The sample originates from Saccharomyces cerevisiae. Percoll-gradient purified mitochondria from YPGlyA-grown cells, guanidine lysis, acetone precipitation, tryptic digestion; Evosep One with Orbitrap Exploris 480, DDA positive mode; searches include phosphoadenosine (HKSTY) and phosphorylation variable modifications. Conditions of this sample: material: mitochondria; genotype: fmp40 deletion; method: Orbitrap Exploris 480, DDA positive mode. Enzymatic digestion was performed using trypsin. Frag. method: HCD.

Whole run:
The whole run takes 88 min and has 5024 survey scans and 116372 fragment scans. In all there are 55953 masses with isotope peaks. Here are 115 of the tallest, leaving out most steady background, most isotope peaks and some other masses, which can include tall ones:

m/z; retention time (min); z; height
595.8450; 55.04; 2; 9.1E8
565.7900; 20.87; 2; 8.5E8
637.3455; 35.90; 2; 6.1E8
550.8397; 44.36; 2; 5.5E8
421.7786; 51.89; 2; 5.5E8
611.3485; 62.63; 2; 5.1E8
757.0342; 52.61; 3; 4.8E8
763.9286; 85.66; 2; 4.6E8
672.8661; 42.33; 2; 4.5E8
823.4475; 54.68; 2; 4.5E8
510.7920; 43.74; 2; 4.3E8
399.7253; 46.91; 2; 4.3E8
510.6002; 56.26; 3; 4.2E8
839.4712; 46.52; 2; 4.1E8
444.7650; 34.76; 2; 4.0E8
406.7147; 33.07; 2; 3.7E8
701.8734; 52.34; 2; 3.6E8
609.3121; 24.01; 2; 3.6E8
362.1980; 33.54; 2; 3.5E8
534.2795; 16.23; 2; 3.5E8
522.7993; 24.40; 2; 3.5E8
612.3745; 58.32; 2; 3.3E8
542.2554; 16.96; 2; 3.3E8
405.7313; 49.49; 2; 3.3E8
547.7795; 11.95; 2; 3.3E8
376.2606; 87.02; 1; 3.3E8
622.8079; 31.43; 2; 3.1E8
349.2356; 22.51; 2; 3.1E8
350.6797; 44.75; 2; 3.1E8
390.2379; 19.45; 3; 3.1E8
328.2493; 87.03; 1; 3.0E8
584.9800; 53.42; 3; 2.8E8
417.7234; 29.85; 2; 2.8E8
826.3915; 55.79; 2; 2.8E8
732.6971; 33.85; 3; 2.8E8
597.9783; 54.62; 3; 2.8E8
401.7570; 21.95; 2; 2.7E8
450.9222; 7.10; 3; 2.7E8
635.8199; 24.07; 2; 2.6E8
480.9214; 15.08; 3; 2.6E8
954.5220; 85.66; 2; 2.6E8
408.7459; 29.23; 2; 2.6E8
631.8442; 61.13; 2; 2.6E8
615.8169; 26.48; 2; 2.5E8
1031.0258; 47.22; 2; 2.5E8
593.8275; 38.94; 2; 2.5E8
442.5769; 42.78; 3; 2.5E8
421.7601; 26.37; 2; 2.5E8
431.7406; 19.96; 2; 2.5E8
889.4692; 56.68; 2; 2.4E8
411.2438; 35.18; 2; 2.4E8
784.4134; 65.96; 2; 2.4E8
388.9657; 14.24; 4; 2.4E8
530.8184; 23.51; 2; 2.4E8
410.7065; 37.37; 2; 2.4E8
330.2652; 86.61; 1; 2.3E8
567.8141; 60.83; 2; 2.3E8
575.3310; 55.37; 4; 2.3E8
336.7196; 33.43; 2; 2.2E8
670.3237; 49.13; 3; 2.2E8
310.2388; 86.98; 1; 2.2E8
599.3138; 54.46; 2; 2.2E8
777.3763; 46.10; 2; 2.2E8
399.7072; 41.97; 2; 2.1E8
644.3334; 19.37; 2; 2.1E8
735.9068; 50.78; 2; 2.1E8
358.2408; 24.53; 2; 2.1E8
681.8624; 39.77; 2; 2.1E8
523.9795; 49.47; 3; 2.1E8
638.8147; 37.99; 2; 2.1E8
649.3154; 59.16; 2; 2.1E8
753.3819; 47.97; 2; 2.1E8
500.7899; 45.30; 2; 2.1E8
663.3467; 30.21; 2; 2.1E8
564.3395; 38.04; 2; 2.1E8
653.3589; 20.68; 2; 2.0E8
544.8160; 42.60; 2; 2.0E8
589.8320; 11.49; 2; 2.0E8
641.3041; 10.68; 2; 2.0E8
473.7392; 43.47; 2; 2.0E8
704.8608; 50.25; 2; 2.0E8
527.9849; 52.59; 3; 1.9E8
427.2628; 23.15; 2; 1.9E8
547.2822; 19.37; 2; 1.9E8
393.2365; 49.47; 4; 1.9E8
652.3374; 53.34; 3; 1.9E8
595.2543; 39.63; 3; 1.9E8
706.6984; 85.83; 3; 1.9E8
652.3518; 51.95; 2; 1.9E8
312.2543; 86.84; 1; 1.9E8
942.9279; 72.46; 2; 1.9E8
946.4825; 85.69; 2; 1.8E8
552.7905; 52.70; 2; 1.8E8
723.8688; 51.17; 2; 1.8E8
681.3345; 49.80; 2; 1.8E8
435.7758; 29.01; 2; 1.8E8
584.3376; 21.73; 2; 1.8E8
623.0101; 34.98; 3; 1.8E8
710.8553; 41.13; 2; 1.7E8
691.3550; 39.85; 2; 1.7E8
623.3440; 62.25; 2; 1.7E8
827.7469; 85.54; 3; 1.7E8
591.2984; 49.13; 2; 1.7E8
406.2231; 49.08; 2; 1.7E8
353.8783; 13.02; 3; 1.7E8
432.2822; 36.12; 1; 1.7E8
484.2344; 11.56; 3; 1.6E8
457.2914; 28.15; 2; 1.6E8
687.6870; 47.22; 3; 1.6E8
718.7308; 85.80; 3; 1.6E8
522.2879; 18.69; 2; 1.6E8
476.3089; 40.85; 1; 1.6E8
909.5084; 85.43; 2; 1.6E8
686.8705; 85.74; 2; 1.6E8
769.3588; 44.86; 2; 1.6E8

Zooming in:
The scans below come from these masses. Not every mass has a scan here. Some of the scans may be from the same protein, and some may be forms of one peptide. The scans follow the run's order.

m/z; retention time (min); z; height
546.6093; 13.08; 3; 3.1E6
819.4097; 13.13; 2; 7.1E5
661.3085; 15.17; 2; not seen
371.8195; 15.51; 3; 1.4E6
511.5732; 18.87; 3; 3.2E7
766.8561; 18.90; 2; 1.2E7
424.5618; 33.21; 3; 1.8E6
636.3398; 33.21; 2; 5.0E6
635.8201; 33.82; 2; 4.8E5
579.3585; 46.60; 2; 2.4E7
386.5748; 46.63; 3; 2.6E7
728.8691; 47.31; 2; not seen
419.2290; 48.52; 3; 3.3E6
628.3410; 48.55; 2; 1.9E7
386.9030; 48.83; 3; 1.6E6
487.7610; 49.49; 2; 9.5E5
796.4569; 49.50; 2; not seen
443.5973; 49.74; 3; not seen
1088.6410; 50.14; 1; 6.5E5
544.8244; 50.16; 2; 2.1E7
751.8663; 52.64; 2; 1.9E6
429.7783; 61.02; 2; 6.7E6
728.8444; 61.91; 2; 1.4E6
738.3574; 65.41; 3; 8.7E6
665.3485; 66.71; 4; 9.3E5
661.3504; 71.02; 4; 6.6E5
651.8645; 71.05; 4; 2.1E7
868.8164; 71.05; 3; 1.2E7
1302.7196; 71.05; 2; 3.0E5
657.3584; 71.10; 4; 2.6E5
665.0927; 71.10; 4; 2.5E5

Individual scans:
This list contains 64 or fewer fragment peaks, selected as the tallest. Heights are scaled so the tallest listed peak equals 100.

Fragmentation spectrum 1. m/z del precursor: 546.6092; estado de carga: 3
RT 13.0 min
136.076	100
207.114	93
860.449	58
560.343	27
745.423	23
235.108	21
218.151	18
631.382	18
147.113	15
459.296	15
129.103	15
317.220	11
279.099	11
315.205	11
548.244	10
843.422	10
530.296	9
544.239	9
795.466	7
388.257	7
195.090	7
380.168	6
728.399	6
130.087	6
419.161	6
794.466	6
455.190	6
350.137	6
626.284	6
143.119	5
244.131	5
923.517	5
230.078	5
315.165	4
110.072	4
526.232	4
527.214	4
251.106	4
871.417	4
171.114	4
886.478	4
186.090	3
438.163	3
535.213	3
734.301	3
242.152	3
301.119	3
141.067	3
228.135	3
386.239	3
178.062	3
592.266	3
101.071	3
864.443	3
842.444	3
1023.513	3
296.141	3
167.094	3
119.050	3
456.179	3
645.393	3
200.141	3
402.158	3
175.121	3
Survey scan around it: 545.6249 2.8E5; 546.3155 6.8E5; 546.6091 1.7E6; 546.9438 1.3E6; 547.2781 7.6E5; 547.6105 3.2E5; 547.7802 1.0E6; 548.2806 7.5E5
Candidate peptides:
1) GHGQPNVGTM(+15.99)LGSAPAK - 90%
Peak labels: y1 +K = 147.113, y2 +A = 218.151, y3 +P = 315.205, y4 +A = 386.239, y6 +GS = 530.296, b2 +GH = 195.090, b4 +GQ = 380.168, b6 2+ +PN = 296.141, y1-H2O = 129.103, y1-NH3 = 130.087, y2-H2O = 200.141, y5-H2O 2+ = 228.135, a2 = 167.094, immonium Q = 101.071, immonium H = 110.072

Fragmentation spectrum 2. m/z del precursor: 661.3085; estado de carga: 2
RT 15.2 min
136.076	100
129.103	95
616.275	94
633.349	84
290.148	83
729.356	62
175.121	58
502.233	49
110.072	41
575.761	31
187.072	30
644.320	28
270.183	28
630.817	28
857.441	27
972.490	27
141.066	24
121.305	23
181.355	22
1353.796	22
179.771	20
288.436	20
Candidate peptides:
1) ADYDKINPDDR - 99%
Peak labels: y1 +R = 175.121, y2 +D = 290.148, y4 +PD = 502.233, y5 +N = 616.275, y6 +I = 729.356, y7 +K = 857.441, y8 +D = 972.490, b2 +AD = 187.072, immonium Y = 136.076

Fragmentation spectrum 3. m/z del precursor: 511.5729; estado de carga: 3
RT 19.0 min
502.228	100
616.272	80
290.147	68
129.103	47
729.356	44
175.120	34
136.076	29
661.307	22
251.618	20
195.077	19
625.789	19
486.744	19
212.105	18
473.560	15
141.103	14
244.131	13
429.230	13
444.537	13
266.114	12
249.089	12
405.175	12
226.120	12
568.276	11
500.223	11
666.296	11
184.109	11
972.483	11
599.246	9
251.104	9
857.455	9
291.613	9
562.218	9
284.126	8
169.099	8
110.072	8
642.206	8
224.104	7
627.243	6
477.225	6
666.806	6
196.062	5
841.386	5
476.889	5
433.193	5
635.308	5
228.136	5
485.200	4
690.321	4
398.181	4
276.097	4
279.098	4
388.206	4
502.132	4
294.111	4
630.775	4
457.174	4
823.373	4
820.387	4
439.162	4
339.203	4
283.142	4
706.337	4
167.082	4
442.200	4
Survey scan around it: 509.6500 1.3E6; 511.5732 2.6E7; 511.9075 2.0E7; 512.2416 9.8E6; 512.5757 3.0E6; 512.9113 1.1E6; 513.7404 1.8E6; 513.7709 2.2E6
Relative to scan 2, the neutral mass is about 211.09 Da heavier. The peaks in common include that scan's y1, y2, y4, y5, y6, y7 and y8.
Candidate peptides:
1) NPADYDKINPDDR - 99%
Peak labels: y1 +R = 175.120, y2 +D = 290.147, y3 +D = 405.175, y4 +P = 502.228, y4 2+ = 251.618, y5 +N = 616.272, y6 +I = 729.356, y7 +K = 857.455, y7 2+ = 429.230, y8 +D = 972.483, y8 2+ = 486.744, y9 2+ +Y = 568.276, y10 2+ +D = 625.789, y11 2+ +A = 661.307, y12 3+ +P = 473.560, b2 +NP = 212.105, b3 +A = 283.142, y4-NH3 = 485.200, y5-NH3 = 599.246, b2-NH3 = 195.077, b3-NH3 = 266.114, a2 = 184.109, internal PA-CO = 141.103, internal PA = 169.099, internal IN = 228.136, internal DK = 244.131, internal DY-CO = 251.104, internal DY = 279.098, internal PAD = 284.126, internal PADYD = 562.218, immonium Y = 136.076

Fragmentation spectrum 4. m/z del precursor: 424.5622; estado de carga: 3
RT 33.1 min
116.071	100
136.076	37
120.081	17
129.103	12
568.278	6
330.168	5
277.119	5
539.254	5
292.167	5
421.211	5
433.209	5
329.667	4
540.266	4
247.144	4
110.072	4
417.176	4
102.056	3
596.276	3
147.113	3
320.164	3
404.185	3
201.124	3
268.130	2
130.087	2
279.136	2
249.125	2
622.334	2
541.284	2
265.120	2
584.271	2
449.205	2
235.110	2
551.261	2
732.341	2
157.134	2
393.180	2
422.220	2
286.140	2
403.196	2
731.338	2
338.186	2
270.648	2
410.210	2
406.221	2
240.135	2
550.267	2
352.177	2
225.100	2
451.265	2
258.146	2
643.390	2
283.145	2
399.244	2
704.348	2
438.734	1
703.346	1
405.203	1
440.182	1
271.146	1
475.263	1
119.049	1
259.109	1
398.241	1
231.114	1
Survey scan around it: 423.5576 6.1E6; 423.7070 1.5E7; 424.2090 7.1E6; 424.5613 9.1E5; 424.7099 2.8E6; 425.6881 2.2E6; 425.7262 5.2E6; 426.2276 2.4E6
Candidate peptides:
1) HSLLEM(+15.99)EGIVK - 90%
Peak labels: y1 +K = 147.113, b2 +HS = 225.100, b3 +L = 338.186, b4 +L = 451.265, y1-H2O = 129.103, y1-NH3 = 130.087, immonium E = 102.056, immonium H = 110.072

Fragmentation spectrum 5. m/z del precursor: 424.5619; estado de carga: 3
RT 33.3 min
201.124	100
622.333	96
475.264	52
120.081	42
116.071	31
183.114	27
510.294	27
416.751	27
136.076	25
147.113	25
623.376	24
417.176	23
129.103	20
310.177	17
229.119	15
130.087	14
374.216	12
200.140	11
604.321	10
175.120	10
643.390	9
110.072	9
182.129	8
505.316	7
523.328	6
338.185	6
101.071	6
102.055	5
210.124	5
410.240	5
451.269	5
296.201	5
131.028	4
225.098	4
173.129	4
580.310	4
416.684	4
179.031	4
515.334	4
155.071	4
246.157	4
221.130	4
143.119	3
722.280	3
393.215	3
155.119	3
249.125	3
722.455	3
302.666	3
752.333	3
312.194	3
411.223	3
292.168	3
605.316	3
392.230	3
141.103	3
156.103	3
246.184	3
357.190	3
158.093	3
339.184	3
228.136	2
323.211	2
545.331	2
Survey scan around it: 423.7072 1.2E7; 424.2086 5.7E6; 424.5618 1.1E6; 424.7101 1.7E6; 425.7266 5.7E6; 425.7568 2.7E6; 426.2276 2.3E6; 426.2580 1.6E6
Same precursor as scan 4 and at about the same time. The peaks in common include scan 4's b2, b3, b4 and y1.
Candidate peptides:
1) HSLLEM(+15.99)EGIVK - 90%
Peak labels: y1 +K = 147.113, y2 +V = 246.184, y5 +EGI = 545.331, b2 +HS = 225.098, b3 +L = 338.185, b4 +L = 451.269, b5 +E = 580.310, y1-H2O = 129.103, y1-NH3 = 130.087, immonium E = 102.055, immonium H = 110.072

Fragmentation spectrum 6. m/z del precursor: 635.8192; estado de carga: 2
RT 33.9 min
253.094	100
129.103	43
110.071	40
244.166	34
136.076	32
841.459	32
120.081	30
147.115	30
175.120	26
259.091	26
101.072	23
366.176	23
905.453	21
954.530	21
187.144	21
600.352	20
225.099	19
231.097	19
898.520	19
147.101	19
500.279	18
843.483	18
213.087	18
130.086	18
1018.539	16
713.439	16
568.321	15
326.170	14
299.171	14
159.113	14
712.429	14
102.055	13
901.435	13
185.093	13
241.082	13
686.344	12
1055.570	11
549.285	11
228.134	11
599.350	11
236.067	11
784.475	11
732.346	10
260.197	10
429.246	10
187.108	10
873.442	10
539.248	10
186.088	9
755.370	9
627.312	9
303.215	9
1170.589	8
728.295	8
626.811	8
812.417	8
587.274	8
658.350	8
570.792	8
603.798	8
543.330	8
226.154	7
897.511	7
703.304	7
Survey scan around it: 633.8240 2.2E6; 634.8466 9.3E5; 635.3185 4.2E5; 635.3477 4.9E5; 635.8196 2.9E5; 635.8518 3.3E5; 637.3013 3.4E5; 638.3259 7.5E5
Candidate peptides:
1) DHISM(+15.99)AGPWLK - 99%
Peak labels: y1 +K = 147.115, y2 +L = 260.197, y4 +PW = 543.330, y5 +G = 600.352, y8 +SM(+15.99)A = 905.453, y9 +I = 1018.539, b2 +DH = 253.094, b3 +I = 366.176, b7 = 728.295, y1-H2O = 129.103, y1-NH3 = 130.086, y3-NH3 = 429.246, y8-CH4SO = 841.459, a2 = 225.099, precursor-H2O 2+ = 626.811, precursor-NH3 2+ = 627.312, immonium H = 110.071

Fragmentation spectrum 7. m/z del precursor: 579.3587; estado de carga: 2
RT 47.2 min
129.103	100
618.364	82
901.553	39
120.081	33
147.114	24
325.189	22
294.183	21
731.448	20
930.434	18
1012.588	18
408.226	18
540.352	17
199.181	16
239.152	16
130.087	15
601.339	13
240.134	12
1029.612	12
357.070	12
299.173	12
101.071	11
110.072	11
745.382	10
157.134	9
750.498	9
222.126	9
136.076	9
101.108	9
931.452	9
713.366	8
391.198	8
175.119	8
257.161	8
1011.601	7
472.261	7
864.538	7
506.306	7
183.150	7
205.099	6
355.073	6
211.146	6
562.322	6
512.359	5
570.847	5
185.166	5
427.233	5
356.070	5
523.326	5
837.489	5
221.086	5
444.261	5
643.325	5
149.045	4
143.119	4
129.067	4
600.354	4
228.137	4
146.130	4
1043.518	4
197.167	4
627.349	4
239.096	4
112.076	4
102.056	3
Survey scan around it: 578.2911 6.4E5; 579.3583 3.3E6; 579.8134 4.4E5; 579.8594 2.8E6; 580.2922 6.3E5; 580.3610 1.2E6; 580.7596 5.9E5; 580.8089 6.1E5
Candidate peptides:
1) KQGLLPLNFK - 99%
Peak labels: y1 +K = 147.114, y2 +F = 294.183, y3 +N = 408.226, y5 +PL = 618.364, y6 +L = 731.448, y8 +GL = 901.553, y9 +Q = 1029.612, b2 +KQ = 257.161, b5 +GLL = 540.352, b7 +PL = 750.498, b8 +N = 864.538, b9 +F = 1011.601, b9 2+ = 506.306, y1-H2O = 129.103, y1-NH3 = 130.087, y3-NH3 = 391.198, y5-NH3 = 601.339, y9-NH3 = 1012.588, b2-H2O = 239.152, b2-NH3 = 240.134, b5-NH3 = 523.326, a1 = 101.108, a5 = 512.359, precursor-NH3 2+ = 570.847, internal LP-CO = 183.150, internal LP = 211.146, internal LN = 228.137, internal QGL = 299.173, internal PLN = 325.189, internal PLNF = 472.261, immonium Q = 101.071, immonium F = 120.081

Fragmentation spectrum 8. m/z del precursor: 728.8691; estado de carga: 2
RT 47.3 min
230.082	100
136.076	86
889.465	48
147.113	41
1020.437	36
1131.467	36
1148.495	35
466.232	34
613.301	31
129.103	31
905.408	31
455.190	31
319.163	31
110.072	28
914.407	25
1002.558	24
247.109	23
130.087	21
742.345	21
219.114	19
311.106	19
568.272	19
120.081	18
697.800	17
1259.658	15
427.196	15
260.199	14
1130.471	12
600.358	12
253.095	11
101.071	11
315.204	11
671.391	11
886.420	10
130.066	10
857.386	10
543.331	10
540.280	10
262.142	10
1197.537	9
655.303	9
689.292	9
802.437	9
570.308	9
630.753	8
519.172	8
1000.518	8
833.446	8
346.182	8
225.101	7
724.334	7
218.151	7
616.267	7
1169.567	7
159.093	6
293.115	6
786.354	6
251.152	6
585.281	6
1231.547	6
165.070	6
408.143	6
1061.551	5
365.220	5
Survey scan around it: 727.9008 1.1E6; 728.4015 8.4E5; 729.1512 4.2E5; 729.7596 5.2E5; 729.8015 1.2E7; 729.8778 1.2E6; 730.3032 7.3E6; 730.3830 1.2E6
Compared with scan 6, the neutral mass is about 186.10 Da heavier. Recurring here: scan 6's y1, y2, y4 and y5. Moved by the same mass: that scan's b7 to 914.407 (b9 here).
Candidate peptides:
1) TTDHISMAGPWLK - 99%
Peak labels: y1 +K = 147.113, y2 +L = 260.199, y4 +PW = 543.331, y5 +G = 600.358, y6 +A = 671.391, y7 +M = 802.437, y8 +S = 889.465, y9 +I = 1002.558, y10 2+ +H = 570.308, b4 = 455.190, b5 +I = 568.272, b6 +S = 655.303, b7 +M = 786.354, b8 +A = 857.386, b9 +G = 914.407, b11 +PW = 1197.537, y1-H2O = 129.103, y1-NH3 = 130.087, a4 = 427.196, a5 = 540.280, immonium H = 110.072, immonium W = 159.093

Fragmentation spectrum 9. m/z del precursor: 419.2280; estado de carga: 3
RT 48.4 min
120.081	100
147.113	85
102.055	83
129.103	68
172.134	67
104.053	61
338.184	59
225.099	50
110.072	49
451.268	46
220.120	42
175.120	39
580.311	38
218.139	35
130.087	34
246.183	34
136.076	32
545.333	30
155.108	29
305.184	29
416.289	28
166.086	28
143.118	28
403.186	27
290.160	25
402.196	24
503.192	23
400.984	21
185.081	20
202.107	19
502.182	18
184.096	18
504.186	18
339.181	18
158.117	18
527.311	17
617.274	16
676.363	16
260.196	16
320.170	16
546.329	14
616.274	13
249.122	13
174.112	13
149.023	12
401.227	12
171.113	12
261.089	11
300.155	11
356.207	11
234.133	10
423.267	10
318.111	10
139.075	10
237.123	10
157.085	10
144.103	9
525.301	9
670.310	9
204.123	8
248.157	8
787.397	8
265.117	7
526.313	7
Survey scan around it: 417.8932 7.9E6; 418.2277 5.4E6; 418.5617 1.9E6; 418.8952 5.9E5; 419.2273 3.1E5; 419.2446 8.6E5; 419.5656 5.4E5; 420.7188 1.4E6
Compared with scan 5, this peptide measures about 16.00 Da lighter. Recurring here: scan 5's b2, b3, b4, b5, y1, y2 and y5.
Candidate peptides:
1) HSLLEMEGIVK - 90%
Peak labels: y1 +K = 147.113, y2 +V = 246.183, y4 +GI = 416.289, y5 +E = 545.333, b2 +HS = 225.099, b3 +L = 338.184, b4 +L = 451.268, b5 +E = 580.311, y1-H2O = 129.103, y1-NH3 = 130.087, b3-H2O = 320.170, internal EGI = 300.155, internal MEG = 318.111, immonium E = 102.055, immonium M = 104.053, immonium H = 110.072

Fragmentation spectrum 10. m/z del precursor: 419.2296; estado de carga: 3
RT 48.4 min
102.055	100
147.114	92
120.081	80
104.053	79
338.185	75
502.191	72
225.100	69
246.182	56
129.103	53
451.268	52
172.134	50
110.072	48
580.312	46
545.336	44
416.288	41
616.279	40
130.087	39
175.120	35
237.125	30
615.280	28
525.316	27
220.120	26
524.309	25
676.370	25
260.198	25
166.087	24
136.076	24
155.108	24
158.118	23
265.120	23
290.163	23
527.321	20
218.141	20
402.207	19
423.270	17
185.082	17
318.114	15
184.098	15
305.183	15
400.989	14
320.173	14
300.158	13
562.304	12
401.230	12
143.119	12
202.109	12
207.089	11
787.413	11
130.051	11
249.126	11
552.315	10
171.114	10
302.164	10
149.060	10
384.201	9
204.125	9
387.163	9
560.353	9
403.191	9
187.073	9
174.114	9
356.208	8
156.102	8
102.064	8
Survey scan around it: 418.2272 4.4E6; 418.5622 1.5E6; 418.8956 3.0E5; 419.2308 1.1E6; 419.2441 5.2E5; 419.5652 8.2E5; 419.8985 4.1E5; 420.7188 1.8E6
The same precursor as scan 9 and at about the same time. Recurring here: that scan's b2, b3, b4, b5, y1, y2, y4 and y5.
Candidate peptides:
1) HSLLEMEGIVK - 99%
Peak labels: y1 +K = 147.114, y2 +V = 246.182, y4 +GI = 416.288, y5 +E = 545.336, y6 +M = 676.370, b2 +HS = 225.100, b3 +L = 338.185, b4 +L = 451.268, b5 +E = 580.312, y1-H2O = 129.103, y1-NH3 = 130.087, y5-H2O = 527.321, y7-H2O = 787.413, b2-H2O = 207.089, b3-H2O = 320.173, b5-H2O = 562.304, a5 = 552.315, internal GI-CO = 143.119, internal GI = 171.114, internal EG = 187.073, internal EGI = 300.158, internal MEG = 318.114, immonium E = 102.055, immonium M = 104.053, immonium H = 110.072

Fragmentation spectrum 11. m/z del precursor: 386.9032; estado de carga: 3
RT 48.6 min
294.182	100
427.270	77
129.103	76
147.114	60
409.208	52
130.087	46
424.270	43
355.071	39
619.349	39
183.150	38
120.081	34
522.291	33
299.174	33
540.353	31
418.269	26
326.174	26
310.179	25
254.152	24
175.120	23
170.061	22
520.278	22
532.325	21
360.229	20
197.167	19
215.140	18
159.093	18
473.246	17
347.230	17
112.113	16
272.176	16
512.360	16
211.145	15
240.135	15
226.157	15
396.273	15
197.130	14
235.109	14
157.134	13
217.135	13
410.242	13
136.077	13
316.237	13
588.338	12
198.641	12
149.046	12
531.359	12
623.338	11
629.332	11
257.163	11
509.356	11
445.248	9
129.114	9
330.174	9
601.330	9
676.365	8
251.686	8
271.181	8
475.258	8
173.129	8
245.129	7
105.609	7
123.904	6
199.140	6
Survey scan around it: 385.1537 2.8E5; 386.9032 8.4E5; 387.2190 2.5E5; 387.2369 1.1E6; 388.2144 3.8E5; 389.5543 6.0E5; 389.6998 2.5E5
Against scan 7, this peptide measures about 0.98 Da heavier. Shared peaks include scan 7's b2, b5, y1 and y2. Moved by the same mass: that scan's y3 to 409.208, y5 to 619.349.
Candidate peptides:
1) KQGLLPLN(+0.98)FK - 99%
Peak labels: y1 +K = 147.114, y2 +F = 294.182, y3 +N(+0.98) = 409.208, y4 +L = 522.291, y5 +P = 619.349, y5 2+ = 310.179, b2 +KQ = 257.163, b4 +GL = 427.270, b5 +L = 540.353, y1-H2O = 129.103, y1-NH3 = 130.087, b2-NH3 = 240.135, b4-NH3 = 410.242, a5 = 512.360, internal QGL = 299.174, internal PLN(+0.98) = 326.174, internal PLN(+0.98)F = 473.246, immonium F = 120.081

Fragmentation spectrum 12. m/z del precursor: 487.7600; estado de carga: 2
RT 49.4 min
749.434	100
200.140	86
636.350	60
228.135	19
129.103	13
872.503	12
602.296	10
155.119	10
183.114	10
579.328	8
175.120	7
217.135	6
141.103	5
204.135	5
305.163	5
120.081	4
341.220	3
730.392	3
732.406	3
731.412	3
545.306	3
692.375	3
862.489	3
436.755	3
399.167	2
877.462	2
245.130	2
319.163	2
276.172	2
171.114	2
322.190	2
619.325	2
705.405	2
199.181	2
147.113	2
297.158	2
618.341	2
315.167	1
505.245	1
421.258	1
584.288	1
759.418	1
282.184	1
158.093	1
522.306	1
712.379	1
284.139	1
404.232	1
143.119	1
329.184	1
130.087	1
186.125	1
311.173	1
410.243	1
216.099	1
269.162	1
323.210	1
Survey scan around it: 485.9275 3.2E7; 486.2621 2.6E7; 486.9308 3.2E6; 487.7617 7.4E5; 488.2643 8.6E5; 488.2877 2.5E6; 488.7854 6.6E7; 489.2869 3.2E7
Candidate peptides:
1) PFKPWDGK - 90%
Peak labels: y1 +K = 147.113, y2 +G = 204.135, y3 +D = 319.163, y4 +W = 505.245, y5 +P = 602.296, y6 +K = 730.392, y7 +F = 877.462, b2 +PF = 245.130, y1-H2O = 129.103, y1-NH3 = 130.087, y2-H2O = 186.125, y5-H2O = 584.288, y6-H2O = 712.379, a2 = 217.135, immonium F = 120.081

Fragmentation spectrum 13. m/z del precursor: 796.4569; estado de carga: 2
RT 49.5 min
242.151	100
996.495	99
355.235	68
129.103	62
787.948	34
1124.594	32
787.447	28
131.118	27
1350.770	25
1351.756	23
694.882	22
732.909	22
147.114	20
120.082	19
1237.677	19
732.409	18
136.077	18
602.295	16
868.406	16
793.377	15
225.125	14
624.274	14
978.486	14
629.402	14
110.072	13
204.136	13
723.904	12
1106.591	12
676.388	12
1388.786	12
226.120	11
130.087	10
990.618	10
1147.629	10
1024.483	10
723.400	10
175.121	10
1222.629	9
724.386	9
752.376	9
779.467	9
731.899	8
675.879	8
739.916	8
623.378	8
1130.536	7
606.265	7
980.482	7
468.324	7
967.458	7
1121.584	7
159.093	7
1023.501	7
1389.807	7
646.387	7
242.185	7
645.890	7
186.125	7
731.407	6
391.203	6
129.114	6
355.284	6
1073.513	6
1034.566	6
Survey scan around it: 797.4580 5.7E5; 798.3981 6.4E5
Candidate peptides:
1) LQLLKPFKPWDGK plus a sodium ion in place of a proton (+21.982 Da), site not determined - 90%
Peak labels: y1 +K = 147.114, y2 +G = 204.136, y5 +PWD(+21.98) = 624.274, y6 +K = 752.376, y8 +PF = 996.495, y9 +K = 1124.594, y10 +L = 1237.677, y11 +L = 1350.770, y11 2+ = 675.879, y12 2+ +Q = 739.916, b2 +LQ = 242.151, b3 +L = 355.235, b4 +L = 468.324, b11 = 1388.786, b11 2+ = 694.882, b12 2+ +G = 723.400, y1-H2O = 129.103, y1-NH3 = 130.087, y2-H2O = 186.125, y5-H2O = 606.265, y8-H2O = 978.486, y9-H2O = 1106.591, y12-NH3 2+ = 731.407, b2-NH3 = 225.125, precursor-H2O 2+ = 787.447, precursor-NH3 2+ = 787.948, immonium F = 120.082, immonium W = 159.093, b12 2+ isotope = 723.904

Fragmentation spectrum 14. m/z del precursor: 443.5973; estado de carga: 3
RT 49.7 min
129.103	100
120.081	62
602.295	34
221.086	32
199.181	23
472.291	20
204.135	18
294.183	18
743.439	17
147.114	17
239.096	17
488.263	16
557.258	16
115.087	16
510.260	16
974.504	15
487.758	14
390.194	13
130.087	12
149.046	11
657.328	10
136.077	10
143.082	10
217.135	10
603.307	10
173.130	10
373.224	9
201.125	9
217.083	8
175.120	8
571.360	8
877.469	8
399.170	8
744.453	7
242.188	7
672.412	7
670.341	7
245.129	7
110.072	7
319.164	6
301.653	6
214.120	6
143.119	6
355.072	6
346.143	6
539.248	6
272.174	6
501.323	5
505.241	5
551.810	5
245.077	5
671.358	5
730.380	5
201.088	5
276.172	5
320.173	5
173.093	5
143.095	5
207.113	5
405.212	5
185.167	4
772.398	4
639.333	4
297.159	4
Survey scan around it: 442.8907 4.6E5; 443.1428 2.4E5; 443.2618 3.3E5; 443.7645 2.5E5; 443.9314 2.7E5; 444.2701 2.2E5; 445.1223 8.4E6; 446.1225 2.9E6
Relative to scan 12, the neutral mass is about 354.26 Da heavier. Recurring here: scan 12's y1, y2, y3, y4, y5, y6 and y7.
Candidate peptides:
1) LLKPFKPWDGK - 99%
Peak labels: y1 +K = 147.114, y2 +G = 204.135, y3 +D = 319.164, y4 +W = 505.241, y5 +P = 602.295, y5 2+ = 301.653, y6 +K = 730.380, y7 +F = 877.469, y8 +P = 974.504, y8 2+ = 487.758, y9 2+ +K = 551.810, y1-H2O = 129.103, y1-NH3 = 130.087, a2 = 199.181, internal KPF = 373.224, internal PWD = 399.170, internal KPFK = 501.323, immonium F = 120.081, y8 2+ isotope = 488.263

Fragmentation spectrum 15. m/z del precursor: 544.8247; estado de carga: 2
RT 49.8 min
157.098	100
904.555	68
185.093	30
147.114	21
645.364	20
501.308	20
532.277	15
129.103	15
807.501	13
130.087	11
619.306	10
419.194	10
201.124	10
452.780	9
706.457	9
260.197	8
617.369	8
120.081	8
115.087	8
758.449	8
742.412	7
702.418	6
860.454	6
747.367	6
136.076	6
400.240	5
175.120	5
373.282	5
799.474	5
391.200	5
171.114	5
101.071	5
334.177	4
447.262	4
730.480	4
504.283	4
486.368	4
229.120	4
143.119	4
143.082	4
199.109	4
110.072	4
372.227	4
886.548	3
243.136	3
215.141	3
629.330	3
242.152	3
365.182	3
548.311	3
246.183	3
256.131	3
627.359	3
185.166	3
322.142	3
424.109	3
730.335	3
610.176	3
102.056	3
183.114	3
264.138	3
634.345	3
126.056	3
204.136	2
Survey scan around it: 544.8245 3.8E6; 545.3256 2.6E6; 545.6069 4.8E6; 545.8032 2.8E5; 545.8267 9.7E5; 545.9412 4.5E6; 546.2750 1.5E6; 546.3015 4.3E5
Candidate peptides:
1) SPPTGYLLLK - 99%
Peak labels: y1 +K = 147.114, y2 +L = 260.197, y3 +L = 373.282, y4 +L = 486.368, y6 +GY = 706.457, y7 +T = 807.501, y8 +P = 904.555, y8 2+ = 452.780, y9 2+ +P = 501.308, b2 +SP = 185.093, y1-H2O = 129.103, y1-NH3 = 130.087, y8-H2O = 886.548, b3-H2O = 264.138, b4-H2O = 365.182, a2 = 157.098, internal PT-CO = 171.114, internal PT = 199.109, internal PTG = 256.131, internal TGY = 322.142, internal GYL = 334.177, internal PTGY = 419.194, internal GYLL = 447.262, internal PTGYL = 532.277, internal PPTGYL = 629.330, internal PTGYLL = 645.364, immonium Y = 136.076

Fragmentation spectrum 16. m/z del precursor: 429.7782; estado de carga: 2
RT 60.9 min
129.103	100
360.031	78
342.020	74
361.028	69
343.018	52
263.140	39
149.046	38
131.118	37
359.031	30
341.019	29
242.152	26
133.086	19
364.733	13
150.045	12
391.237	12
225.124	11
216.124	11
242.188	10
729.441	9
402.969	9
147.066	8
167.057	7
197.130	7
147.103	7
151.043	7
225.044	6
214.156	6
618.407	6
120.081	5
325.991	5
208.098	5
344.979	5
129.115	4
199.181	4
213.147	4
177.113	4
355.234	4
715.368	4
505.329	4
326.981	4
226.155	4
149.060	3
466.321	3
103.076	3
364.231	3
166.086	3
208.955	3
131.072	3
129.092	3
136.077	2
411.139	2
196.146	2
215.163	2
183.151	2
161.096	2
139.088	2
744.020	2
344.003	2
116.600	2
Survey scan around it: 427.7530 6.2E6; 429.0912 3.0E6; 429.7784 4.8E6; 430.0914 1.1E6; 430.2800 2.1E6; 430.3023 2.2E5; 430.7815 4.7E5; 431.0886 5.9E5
Candidate peptides: no peptide assigned

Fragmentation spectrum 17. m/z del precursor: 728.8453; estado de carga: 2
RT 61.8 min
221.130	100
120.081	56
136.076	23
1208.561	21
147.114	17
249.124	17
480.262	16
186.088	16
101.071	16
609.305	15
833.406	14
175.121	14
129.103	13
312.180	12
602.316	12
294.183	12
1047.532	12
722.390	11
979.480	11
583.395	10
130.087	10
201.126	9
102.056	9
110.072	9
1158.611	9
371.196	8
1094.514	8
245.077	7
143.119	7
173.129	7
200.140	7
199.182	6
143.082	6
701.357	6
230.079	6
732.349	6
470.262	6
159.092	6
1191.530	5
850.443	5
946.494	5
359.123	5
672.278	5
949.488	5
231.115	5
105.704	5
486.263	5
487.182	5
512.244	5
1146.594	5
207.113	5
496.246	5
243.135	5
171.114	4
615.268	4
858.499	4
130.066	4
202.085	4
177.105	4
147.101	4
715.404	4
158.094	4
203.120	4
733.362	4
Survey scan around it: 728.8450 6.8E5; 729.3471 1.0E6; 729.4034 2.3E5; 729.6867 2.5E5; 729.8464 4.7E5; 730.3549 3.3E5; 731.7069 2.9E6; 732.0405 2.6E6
Candidate peptides:
1) TFNDEQIEWFK - 99%
Peak labels: y1 +K = 147.114, y2 +F = 294.183, y3 +W = 480.262, y4 +E = 609.305, y5 +I = 722.390, y6 +Q = 850.443, y8 +DE = 1094.514, y9 +N = 1208.561, b2 +TF = 249.124, y1-H2O = 129.103, y1-NH3 = 130.087, y9-NH3 = 1191.530, b2-H2O = 231.115, a2 = 221.130, internal ND-CO = 202.085, internal ND = 230.079, internal IE = 243.135, internal DE = 245.077, internal NDE = 359.123, internal EQI = 371.196, internal NDEQ = 487.182, immonium Q = 101.071, immonium E = 102.056, immonium F = 120.081, immonium W = 159.092

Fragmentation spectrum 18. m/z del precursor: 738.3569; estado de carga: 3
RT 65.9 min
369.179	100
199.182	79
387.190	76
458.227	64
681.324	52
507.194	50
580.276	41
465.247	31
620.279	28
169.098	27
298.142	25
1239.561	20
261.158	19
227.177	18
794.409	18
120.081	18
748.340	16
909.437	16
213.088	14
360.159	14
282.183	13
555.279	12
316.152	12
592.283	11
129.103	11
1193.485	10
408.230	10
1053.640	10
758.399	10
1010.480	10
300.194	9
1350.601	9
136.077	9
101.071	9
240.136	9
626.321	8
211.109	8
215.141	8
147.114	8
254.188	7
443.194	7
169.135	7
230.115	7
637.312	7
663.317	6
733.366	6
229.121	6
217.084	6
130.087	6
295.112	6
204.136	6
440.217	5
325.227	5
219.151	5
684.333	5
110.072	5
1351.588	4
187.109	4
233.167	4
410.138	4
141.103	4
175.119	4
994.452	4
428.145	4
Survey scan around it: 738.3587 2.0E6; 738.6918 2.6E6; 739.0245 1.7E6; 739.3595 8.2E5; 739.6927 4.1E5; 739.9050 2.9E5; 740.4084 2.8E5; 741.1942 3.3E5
Candidate peptides: no reliable match

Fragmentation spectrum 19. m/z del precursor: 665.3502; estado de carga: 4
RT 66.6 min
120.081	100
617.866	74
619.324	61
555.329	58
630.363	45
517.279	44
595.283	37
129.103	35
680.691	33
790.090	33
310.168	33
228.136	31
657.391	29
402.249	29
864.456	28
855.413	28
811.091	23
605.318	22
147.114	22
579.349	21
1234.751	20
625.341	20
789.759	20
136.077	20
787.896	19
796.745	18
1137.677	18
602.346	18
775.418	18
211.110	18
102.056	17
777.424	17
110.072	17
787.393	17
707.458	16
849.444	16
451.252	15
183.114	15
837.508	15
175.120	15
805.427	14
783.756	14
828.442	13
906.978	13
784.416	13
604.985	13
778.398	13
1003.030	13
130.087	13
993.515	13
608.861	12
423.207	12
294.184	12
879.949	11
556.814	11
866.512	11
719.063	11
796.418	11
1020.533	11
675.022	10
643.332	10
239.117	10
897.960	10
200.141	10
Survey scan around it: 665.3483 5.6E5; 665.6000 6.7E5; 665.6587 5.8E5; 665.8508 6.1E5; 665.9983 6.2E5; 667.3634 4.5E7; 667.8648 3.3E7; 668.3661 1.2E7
Candidate peptides:
1) INPDDRIDILGLAELAPGKPVTM(+15.99)R, carrying a potassium ion in place of a proton (+37.956 Da) at an undetermined site - 25%
2) something else - 75%
Peak labels: y1 +R = 175.120, y3 +TM(+15.99) = 423.207, y5 +PV = 619.324, y5 2+ = 310.168, y8 2+ +PGK = 451.252, y22 3+ = 811.091, b2 +IN = 228.136, b14 2+ = 787.393, b19 2+ = 1020.533, b19 3+ = 680.691, y5-CH4SO = 555.329, b2-NH3 = 211.110, b14-H2O 2+ = 778.398, a2 = 200.141, immonium E = 102.056, b14 2+ isotope = 787.896

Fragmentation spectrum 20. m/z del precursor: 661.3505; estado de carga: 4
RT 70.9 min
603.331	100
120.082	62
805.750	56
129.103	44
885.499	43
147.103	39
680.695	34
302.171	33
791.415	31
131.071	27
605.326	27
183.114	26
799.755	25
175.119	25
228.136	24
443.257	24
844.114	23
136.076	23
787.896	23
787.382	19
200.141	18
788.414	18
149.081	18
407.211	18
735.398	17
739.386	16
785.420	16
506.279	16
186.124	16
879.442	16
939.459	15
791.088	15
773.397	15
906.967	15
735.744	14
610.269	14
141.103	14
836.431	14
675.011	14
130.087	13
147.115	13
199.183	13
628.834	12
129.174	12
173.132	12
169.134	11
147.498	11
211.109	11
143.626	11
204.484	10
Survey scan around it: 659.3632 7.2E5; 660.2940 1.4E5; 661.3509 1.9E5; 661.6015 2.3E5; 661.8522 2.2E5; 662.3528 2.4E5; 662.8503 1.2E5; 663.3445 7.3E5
Candidate peptides:
1) INPDDRIDILGLAELAPGKPVTMR + a calcium ion in place of two protons (+37.947 Da) (site open) - 40%
2) something else - 60%
Peak labels: y1 +R = 175.119, y3 +TM = 407.211, y4 +V = 506.279, y5 +P = 603.331, y5 2+ = 302.171, y8 +PGK = 885.499, y8 2+ = 443.257, y14 2+ = 739.386, y21 3+ = 773.397, y22 3+ +P = 805.750, b2 +IN = 228.136, b8 = 939.459, b14 2+ = 787.382, b16 2+ +LA = 879.442, b19 3+ +PGK = 680.695, b2-NH3 = 211.109, a2 = 200.141, internal GK = 186.124

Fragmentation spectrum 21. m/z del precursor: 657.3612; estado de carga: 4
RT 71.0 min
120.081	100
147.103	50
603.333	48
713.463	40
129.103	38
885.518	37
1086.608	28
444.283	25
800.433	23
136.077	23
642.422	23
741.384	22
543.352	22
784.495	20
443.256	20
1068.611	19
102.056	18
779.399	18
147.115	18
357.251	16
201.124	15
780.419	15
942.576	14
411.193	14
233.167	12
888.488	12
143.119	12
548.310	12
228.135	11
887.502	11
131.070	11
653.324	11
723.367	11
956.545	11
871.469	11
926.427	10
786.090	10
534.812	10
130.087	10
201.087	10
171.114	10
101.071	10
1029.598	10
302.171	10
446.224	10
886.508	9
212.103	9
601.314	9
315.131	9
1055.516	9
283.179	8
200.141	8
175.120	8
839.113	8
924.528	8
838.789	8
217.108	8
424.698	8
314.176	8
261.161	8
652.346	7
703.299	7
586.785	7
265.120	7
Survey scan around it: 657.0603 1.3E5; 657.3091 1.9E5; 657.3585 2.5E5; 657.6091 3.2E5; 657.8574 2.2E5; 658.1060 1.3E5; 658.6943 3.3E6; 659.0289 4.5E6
Candidate peptides:
1) INPDDRIDILGLAELAPGKPVTMR with a sodium ion in place of a proton (+21.982 Da) (unlocalised) - 40%
2) something else - 60%
Peak labels: y1 +R = 175.120, y5 = 603.333, y5 2+ = 302.171, y8 +PGK = 885.518, y8 2+ = 443.256, y9 +A = 956.545, y22 3+ = 800.433, b2 +IN = 228.135, b14 2+ = 779.399, b16 2+ +LA = 871.469, a2 = 200.141, immonium E = 102.056

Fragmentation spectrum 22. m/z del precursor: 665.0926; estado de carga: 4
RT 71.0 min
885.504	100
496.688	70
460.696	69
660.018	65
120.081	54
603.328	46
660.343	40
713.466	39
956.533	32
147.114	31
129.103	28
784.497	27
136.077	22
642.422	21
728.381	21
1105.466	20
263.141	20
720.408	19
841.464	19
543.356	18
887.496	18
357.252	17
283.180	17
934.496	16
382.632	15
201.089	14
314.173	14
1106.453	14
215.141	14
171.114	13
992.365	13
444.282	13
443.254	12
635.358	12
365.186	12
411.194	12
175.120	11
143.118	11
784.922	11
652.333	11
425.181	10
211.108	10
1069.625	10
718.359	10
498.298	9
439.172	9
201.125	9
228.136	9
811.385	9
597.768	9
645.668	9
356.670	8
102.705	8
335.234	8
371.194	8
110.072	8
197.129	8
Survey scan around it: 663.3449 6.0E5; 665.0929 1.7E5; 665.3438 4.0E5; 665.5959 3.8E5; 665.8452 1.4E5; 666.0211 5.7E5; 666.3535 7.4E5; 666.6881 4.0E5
Candidate peptides:
1) INPDDRIDILGLAELAPGKPVTMR plus an iron(III) ion in place of three protons (+52.911 Da), site not determined - 90%
Peak labels: y1 +R = 175.120, y5 = 603.328, y8 +PGK = 885.504, y8 2+ = 443.254, y9 +A = 956.533, y10 +L = 1069.625, y12 2+ +AE = 635.358, y14 2+ +GL = 720.408, b2 +IN = 228.136, b6 2+ = 382.632, b7 2+ +I = 439.172, b8 +D = 992.365, b8 2+ = 496.688, b9 +I = 1105.466, b2-NH3 = 211.108, internal PGK = 283.180, internal LAE = 314.173, internal GLAE = 371.194

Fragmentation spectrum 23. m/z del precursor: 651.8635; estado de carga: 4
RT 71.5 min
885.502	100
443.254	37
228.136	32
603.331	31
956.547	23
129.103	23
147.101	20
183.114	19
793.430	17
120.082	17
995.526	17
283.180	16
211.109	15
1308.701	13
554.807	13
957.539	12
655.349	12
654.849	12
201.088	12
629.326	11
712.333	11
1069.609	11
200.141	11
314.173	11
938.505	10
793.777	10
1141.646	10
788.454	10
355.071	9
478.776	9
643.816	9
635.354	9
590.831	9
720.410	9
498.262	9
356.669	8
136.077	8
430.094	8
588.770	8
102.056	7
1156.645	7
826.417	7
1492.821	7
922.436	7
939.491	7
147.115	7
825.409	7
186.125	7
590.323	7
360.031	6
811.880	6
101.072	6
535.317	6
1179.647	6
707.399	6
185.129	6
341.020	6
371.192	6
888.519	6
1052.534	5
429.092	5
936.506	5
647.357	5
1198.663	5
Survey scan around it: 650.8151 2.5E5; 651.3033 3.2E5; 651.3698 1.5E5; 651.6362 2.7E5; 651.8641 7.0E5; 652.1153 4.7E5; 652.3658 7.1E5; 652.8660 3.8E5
Compared with scan 22, the neutral mass is about 52.92 Da lighter. Recurring here: that scan's b2, y5, y8, y8 2+, y9, y10, y12 2+ and y14 2+. Shifted by that mass: scan 22's b9 to 1052.534.
Candidate peptides:
1) INPDDRIDILGLAELAPGKPVTMR - 90%
Peak labels: y5 = 603.331, y7 +GK = 788.454, y8 +P = 885.502, y8 2+ = 443.254, y9 +A = 956.547, y9 2+ = 478.776, y10 +L = 1069.609, y10 2+ = 535.317, y11 +E = 1198.663, y12 2+ +A = 635.354, y14 2+ +GL = 720.410, b2 +IN = 228.136, b9 = 1052.534, y11-H2O 2+ = 590.831, b2-NH3 = 211.109, b8-NH3 = 922.436, b22-NH3 2+ = 1141.646, a2 = 200.141, precursor-H2O 4+ = 647.357, internal LA = 185.129, internal GK = 186.125, internal AE = 201.088, internal PGK = 283.180, internal LAE = 314.173, internal GLAE = 371.192, internal PDDRID = 712.333, immonium E = 102.056

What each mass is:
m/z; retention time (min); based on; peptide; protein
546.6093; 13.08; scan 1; GHGQPNVGTM(+15.99)LGSAPAK; MRPL19
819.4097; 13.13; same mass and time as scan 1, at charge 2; GHGQPNVGTM(+15.99)LGSAPAK; MRPL19
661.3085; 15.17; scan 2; ADYDKINPDDR; ACO1
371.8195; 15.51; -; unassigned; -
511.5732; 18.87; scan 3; NPADYDKINPDDR; ACO1
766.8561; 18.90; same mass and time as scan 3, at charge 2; NPADYDKINPDDR; ACO1
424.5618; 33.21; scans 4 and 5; HSLLEM(+15.99)EGIVK; MRPL19
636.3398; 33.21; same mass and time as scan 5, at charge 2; HSLLEM(+15.99)EGIVK; MRPL19
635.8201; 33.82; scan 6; DHISM(+15.99)AGPWLK; ACO1
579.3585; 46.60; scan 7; KQGLLPLNFK; ACO1
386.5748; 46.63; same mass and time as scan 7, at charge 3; KQGLLPLNFK; ACO1
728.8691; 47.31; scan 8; TTDHISMAGPWLK; ACO1
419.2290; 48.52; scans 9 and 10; HSLLEMEGIVK; MRPL19
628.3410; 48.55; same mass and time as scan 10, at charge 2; HSLLEMEGIVK; MRPL19
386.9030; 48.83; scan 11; KQGLLPLN(+0.98)FK; ACO1
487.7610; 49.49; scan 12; PFKPWDGK; ACO1
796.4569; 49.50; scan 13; LQLLKPFKPWDGK with a sodium ion in place of a proton (+21.982 Da); the site is not settled; ACO1
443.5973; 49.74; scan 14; LLKPFKPWDGK; ACO1
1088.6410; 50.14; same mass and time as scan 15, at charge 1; SPPTGYLLLK; MRPL19
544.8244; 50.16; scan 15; SPPTGYLLLK; MRPL19
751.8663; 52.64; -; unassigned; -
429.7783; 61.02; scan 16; unassigned; -
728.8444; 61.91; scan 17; TFNDEQIEWFK; ACO1
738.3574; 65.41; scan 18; unassigned; -
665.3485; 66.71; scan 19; INPDDRIDILGLAELAPGKPVTM(+15.99)R and a potassium ion in place of a proton (+37.956 Da), position not fixed by the fragments (only a guess); ACO1, if the peptide is right
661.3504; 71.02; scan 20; INPDDRIDILGLAELAPGKPVTMR + a calcium ion in place of two protons (+37.947 Da) (site open) (only a guess); ACO1, if the peptide is right
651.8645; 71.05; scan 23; INPDDRIDILGLAELAPGKPVTMR; ACO1
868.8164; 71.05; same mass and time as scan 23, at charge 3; INPDDRIDILGLAELAPGKPVTMR; ACO1
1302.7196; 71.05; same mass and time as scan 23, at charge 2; INPDDRIDILGLAELAPGKPVTMR; ACO1
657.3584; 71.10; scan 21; INPDDRIDILGLAELAPGKPVTMR + a sodium ion in place of a proton (+21.982 Da) (site open) (only a guess); ACO1, if the peptide is right
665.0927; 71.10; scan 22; INPDDRIDILGLAELAPGKPVTMR plus an iron(III) ion in place of three protons (+52.911 Da), site not determined; ACO1

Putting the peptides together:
- Scans 1, 4, 5, 9, 10 and 15: 3 peptides of Large ribosomal subunit protein uL11m (MRPL19, P53875). These scans cover residues 74-83, 90-106 and 133-143 of its 158 residues.
- Scans 2, 3, 6, 7, 8, 11, 12, 13, 14, 17, 22 and 23: 10 peptides of Aconitate hydratase, mitochondrial (ACO1, P19414). These scans cover residues 562-574, 590-602, 698-738 and 754-764 of its 778 residues. Scans 19, 20 and 21 may belong here too.